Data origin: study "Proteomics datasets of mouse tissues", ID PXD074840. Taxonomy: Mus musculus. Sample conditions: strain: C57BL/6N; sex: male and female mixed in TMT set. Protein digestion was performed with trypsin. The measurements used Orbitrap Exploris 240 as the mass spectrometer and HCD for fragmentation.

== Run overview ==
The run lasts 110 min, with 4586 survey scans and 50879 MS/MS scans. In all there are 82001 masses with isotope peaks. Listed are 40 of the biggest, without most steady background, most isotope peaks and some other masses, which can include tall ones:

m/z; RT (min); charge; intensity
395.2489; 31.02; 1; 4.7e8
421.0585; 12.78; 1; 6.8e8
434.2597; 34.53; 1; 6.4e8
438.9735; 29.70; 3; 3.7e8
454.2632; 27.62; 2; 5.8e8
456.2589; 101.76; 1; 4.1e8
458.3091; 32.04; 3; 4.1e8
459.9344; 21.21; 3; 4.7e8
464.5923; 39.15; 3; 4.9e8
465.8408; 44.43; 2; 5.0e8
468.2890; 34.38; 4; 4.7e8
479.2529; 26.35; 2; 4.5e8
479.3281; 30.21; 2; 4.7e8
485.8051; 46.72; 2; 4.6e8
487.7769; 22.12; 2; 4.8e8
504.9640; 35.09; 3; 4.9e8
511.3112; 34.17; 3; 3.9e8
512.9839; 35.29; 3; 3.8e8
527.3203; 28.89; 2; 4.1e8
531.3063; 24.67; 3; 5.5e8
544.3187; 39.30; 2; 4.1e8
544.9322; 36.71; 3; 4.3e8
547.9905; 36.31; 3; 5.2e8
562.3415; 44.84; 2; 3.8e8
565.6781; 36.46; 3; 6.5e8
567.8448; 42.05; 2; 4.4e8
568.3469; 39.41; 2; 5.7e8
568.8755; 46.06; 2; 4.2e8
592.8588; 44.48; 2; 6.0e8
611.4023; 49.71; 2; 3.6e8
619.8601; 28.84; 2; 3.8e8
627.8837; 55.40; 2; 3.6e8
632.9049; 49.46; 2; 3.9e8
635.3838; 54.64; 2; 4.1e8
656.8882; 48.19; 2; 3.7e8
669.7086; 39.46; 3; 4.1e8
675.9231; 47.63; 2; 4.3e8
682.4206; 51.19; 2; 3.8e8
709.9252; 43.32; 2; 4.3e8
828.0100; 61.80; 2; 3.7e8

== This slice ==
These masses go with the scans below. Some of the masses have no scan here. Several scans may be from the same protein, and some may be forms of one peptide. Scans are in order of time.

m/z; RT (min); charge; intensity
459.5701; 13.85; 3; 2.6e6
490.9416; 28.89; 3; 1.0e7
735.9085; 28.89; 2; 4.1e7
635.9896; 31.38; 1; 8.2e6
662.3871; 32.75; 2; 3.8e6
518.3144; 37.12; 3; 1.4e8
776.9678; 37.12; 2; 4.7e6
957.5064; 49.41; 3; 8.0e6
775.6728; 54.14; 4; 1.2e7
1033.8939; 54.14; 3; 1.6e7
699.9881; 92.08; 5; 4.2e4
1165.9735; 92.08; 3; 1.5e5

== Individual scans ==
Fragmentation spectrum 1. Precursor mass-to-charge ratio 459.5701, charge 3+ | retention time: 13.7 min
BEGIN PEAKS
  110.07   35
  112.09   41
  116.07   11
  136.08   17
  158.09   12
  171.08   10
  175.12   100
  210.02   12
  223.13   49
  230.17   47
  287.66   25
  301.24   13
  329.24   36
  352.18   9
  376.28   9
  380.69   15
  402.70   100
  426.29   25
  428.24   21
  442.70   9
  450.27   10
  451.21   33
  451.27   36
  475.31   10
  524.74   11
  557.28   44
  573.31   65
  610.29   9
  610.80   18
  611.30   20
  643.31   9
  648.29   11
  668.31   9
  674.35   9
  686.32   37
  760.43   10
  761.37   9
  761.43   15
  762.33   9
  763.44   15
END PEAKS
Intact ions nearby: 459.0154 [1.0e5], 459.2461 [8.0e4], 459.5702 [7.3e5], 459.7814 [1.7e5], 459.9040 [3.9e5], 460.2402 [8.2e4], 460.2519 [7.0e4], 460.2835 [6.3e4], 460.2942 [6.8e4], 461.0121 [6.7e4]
Annotated peaks: y1 175.12; y3++ 223.13; y4++ 287.66; y5++ 352.18; y6++ 402.70; y8++ 524.74; b1 329.24; b3 573.31; b4 674.35; y1-NH3 158.09; y3-NH3 428.24; y4-NH3 557.28; y5-NH3 686.32; y7-H2O++ 451.21; a1 301.24; R-NH3 immonium 112.09; whole tag 230.17
ID: (+229.16)-VEN(+0.98)TEENRR, probability 99%
Protein: Fructose-bisphosphate aldolase B (Aldob, Q91Y97) (or a close relative)

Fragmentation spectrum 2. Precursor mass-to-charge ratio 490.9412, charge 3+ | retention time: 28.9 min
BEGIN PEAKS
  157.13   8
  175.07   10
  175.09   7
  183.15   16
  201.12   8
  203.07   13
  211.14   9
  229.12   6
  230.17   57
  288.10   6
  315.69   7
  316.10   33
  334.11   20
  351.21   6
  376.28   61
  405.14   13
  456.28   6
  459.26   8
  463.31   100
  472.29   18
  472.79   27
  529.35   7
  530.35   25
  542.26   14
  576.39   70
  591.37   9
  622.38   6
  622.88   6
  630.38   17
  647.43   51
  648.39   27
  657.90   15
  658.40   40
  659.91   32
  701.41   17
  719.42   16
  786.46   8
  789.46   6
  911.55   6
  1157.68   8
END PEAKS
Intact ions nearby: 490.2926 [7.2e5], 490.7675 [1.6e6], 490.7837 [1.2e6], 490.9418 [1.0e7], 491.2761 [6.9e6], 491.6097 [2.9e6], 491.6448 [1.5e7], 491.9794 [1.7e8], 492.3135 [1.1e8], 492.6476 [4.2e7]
Annotated peaks: y1 376.28; y3 591.37; y4 648.39; y5 719.42; b2 229.12; b6 542.26; y4-H2O 630.38; y4-H2O++ 315.69; y5-H2O 701.41; y5-H2O++ 351.21; y7-H2O 911.55; y7-H2O++ 456.28; a2 201.12; whole tag 230.17
ID: LDQGGAPLAGTNK(+229.16), probability 99%
Protein: Fructose-bisphosphate aldolase B (Aldob, Q91Y97)

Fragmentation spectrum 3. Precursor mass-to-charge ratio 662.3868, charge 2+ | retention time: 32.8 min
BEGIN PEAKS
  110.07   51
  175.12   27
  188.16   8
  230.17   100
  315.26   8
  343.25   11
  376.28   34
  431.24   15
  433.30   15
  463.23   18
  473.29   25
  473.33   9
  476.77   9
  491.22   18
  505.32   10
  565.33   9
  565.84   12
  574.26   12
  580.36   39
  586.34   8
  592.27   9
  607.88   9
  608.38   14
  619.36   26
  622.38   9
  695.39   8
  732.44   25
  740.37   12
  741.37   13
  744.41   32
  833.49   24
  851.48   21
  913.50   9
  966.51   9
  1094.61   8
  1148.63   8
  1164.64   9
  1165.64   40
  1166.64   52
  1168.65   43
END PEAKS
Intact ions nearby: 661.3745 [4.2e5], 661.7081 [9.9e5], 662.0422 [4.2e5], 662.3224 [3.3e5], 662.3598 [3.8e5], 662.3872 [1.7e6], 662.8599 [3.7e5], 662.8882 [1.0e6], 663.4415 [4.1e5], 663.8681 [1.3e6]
Annotated peaks: y1 376.28; y2 433.30; y3 580.36; y4 695.39; y6 851.48; y7 966.51; b2 473.29; b5 744.41; whole tag 230.17
ID: K(+229.16)DGVDFGK(+229.16), probability 75%; else (+229.16)-KDGVDFGK(+229.16), probability 15%
Localization is not certain.
Protein: Fructose-bisphosphate aldolase B (Aldob, Q91Y97)

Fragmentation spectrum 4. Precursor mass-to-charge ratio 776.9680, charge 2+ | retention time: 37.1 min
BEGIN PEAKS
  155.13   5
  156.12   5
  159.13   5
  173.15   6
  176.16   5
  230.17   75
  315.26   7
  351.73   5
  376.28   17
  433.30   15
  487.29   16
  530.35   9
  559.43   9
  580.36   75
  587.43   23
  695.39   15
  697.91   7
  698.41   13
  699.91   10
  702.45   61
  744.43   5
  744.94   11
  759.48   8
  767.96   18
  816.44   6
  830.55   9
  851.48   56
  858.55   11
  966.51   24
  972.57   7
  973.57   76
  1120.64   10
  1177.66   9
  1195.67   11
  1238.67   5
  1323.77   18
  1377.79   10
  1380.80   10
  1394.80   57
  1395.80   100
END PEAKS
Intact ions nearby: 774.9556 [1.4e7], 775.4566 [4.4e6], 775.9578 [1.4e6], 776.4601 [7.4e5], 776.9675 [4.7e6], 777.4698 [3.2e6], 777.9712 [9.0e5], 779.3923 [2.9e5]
Annotated peaks: y1 376.28; y2 433.30; y3 580.36; y4 695.39; y6 851.48; y7 966.51; b1 587.43; b2 702.45; b3 759.48; b4 858.55; b5 973.57; b5++ 487.29; b6 1120.64; b7 1177.66; a1 559.43; a4 830.55; precursor-H2O++ 767.96; whole tag 230.17
ID: (+229.16)-K(+229.16)DGVDFGK(+229.16), probability 99%
Protein: Fructose-bisphosphate aldolase B (Aldob, Q91Y97)

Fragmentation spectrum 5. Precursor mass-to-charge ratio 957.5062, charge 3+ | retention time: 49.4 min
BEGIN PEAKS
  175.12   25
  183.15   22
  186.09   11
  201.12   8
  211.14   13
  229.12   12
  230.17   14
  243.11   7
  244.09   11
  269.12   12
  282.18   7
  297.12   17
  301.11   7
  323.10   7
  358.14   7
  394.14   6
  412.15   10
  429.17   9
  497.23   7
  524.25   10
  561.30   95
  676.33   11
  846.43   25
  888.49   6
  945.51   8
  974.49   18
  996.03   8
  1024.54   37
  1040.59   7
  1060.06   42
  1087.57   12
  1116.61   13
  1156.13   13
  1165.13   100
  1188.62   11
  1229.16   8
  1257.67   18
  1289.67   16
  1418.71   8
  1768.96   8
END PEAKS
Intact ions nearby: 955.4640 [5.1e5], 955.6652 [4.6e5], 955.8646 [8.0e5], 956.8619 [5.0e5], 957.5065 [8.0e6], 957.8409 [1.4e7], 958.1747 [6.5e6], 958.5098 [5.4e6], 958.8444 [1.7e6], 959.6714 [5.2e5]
Annotated peaks: y1 175.12; y5 561.30; y6 676.33; y8 846.43; y9 974.49; y10 1087.57; y11 1188.62; y12 1289.67; y13 1418.71; y14++ 888.49; y15++ 945.51; y16++ 996.03; y17++ 1024.54; y18++ 1060.06; y19++ 1116.61; y20++ 1165.13; y22++ 1229.16; y23++ 1257.67; b2 229.12; y20-H2O++ 1156.13; b6-H2O 524.25; a2 201.12; int. PL-CO 183.15; int. QG 186.09; int. PL 211.14; int. QGG 243.11; int. DQ 244.09; int. APL 282.18; int. DQG 301.11; int. DQGG 358.14; whole tag 230.17
ID: LDQGGAPLAGTNK(+229.16)ETTIQGLDGLSER, probability 99%
Protein: Fructose-bisphosphate aldolase B (Aldob, Q91Y97)

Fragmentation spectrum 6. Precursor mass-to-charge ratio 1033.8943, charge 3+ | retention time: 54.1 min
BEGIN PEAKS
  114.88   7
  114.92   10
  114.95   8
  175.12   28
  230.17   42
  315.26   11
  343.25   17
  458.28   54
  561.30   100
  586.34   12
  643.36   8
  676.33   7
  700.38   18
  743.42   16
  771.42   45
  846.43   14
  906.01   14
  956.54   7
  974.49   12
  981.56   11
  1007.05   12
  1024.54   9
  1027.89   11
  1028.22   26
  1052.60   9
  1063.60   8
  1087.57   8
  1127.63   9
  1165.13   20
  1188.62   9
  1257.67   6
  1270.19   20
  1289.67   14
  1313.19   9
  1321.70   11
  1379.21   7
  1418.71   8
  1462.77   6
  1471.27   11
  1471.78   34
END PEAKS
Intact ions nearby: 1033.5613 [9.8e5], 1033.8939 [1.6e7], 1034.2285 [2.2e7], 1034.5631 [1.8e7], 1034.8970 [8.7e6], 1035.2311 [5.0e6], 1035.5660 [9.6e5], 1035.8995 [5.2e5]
Against scan 5, the neutral mass is about 229.16 Da heavier. The peaks in common include scan 5's y9, y10, y11, y12, y13, y17++, y20++ and y23++. Moved by the same mass: scan 5's b2 to 458.28.
Annotated peaks: y1 175.12; y5 561.30; y6 676.33; y8 846.43; y9 974.49; y10 1087.57; y11 1188.62; y12 1289.67; y13 1418.71; y17++ 1024.54; y20++ 1165.13; y23++ 1257.67; y24++ 1321.70; y25++ 1379.21; b1 343.25; b2 458.28; b3 586.34; b4 643.36; b5 700.38; b6 771.42; b8 981.56; b9 1052.60; b14++ 906.01; b15++ 956.54; b16++ 1007.05; b17++ 1063.60; b18++ 1127.63; b21++ 1270.19; y24-NH3++ 1313.19; a1 315.26; a6 743.42; precursor-H2O+++ 1027.89; precursor-NH3+++ 1028.22; whole tag 230.17
ID: (+229.16)-LDQGGAPLAGTNK(+229.16)ETTIQGLDGLSER, probability 99%
Protein: Fructose-bisphosphate aldolase B (Aldob, Q91Y97)

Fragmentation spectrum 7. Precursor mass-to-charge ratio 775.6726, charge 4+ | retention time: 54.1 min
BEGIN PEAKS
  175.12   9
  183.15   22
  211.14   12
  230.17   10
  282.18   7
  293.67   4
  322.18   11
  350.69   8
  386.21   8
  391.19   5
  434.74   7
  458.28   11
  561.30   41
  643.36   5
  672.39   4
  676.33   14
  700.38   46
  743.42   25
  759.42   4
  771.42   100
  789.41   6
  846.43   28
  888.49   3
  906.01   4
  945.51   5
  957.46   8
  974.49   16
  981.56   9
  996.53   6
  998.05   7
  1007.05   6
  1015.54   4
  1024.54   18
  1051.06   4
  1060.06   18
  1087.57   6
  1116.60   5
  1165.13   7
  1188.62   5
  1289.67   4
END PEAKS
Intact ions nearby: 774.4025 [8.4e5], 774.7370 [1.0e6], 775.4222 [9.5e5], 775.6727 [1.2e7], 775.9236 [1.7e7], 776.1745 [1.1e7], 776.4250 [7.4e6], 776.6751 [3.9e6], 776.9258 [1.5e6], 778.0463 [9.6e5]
The same neutral mass as scan 6, at another charge and at about the same time. The peaks in common include scan 6's y6, y8, y9, y10, y11, y12, y17++ and y20++.
Annotated peaks: y1 175.12; y3 391.19; y5 561.30; y6 676.33; y7 789.41; y8 846.43; y9 974.49; y10 1087.57; y11 1188.62; y12 1289.67; y14++ 888.49; y15++ 945.51; y17++ 1024.54; y18++ 1060.06; y19++ 1116.60; y20++ 1165.13; b2 458.28; b4 643.36; b5 700.38; b6 771.42; b8 981.56; b14++ 906.01; b16++ 1007.05; y9-NH3 957.46; y17-H2O++ 1015.54; y18-H2O++ 1051.06; b16-H2O++ 998.05; a5 672.39; a6 743.42; int. PL-CO 183.15; int. PL 211.14; int. APL 282.18; whole tag 230.17
ID: (+229.16)-LDQGGAPLAGTNK(+229.16)ETTIQGLDGLSER, probability 99%
Protein: Fructose-bisphosphate aldolase B (Aldob, Q91Y97)

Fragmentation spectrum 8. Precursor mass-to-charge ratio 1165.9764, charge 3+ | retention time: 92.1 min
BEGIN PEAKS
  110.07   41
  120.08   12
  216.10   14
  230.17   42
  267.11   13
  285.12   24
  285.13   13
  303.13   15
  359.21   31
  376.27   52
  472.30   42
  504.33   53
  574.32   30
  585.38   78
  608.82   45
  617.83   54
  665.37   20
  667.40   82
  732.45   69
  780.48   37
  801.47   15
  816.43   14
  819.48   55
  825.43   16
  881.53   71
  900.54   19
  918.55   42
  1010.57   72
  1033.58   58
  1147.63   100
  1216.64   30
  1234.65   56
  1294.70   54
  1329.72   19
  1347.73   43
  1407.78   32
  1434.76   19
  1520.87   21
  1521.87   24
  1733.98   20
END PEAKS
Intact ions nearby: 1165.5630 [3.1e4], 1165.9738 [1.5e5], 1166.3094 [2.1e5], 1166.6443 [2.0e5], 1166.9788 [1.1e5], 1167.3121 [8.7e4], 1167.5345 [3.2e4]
Annotated peaks: y1 376.27; y2 504.33; y3 667.40; y4 780.48; y5 881.53; y6 1010.57; y7++ 574.32; y8 1294.70; y9 1407.78; y10 1520.87; y13 1733.98; b1 359.21; b2 472.30; b3 585.38; b4 732.45; b5 819.48; b6 918.55; b7 1033.58; b8 1147.63; b9 1234.65; b10 1347.73; b11 1434.76; b5-H2O 801.47; b6-H2O 900.54; b9-H2O 1216.64; b10-H2O 1329.72; int. SQ 216.10; int. HE 267.11; int. SQS-H2O 285.12; int. FH 285.13; int. SQS 303.13; H immonium 110.07; F immonium 120.08; whole tag 230.17; y10 iso1 1521.87
ID: (+229.16)-ELLFSVDNSISQSIGGVILFHETLYQK(+229.16), probability 99%
Protein: Fructose-bisphosphate aldolase B (Aldob, Q91Y97)

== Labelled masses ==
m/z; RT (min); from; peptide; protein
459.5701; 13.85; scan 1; (+229.16)-VEN(+0.98)TEENRR; Aldob (or a close relative)
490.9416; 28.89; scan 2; LDQGGAPLAGTNK(+229.16); Aldob
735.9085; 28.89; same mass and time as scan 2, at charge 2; LDQGGAPLAGTNK(+229.16); Aldob
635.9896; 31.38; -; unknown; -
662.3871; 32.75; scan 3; K(+229.16)DGVDFGK(+229.16) (site uncertain); Aldob
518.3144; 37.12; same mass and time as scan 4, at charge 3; (+229.16)-K(+229.16)DGVDFGK(+229.16); Aldob
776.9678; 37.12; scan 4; (+229.16)-K(+229.16)DGVDFGK(+229.16); Aldob
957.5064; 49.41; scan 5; LDQGGAPLAGTNK(+229.16)ETTIQGLDGLSER; Aldob
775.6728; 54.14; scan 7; (+229.16)-LDQGGAPLAGTNK(+229.16)ETTIQGLDGLSER; Aldob
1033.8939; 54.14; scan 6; (+229.16)-LDQGGAPLAGTNK(+229.16)ETTIQGLDGLSER; Aldob
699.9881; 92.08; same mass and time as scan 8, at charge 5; (+229.16)-ELLFSVDNSISQSIGGVILFHETLYQK(+229.16); Aldob
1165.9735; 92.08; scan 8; (+229.16)-ELLFSVDNSISQSIGGVILFHETLYQK(+229.16); Aldob

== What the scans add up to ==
- Scans 1, 2, 3, 4, 5, 6, 7 and 8: 5 peptides of Fructose-bisphosphate aldolase B (Aldob, Q91Y97). These scans cover residues 49-57, 61-87, 109-134 and 140-147 of its 364 residues. 1 of the peptides could also come from a close relative.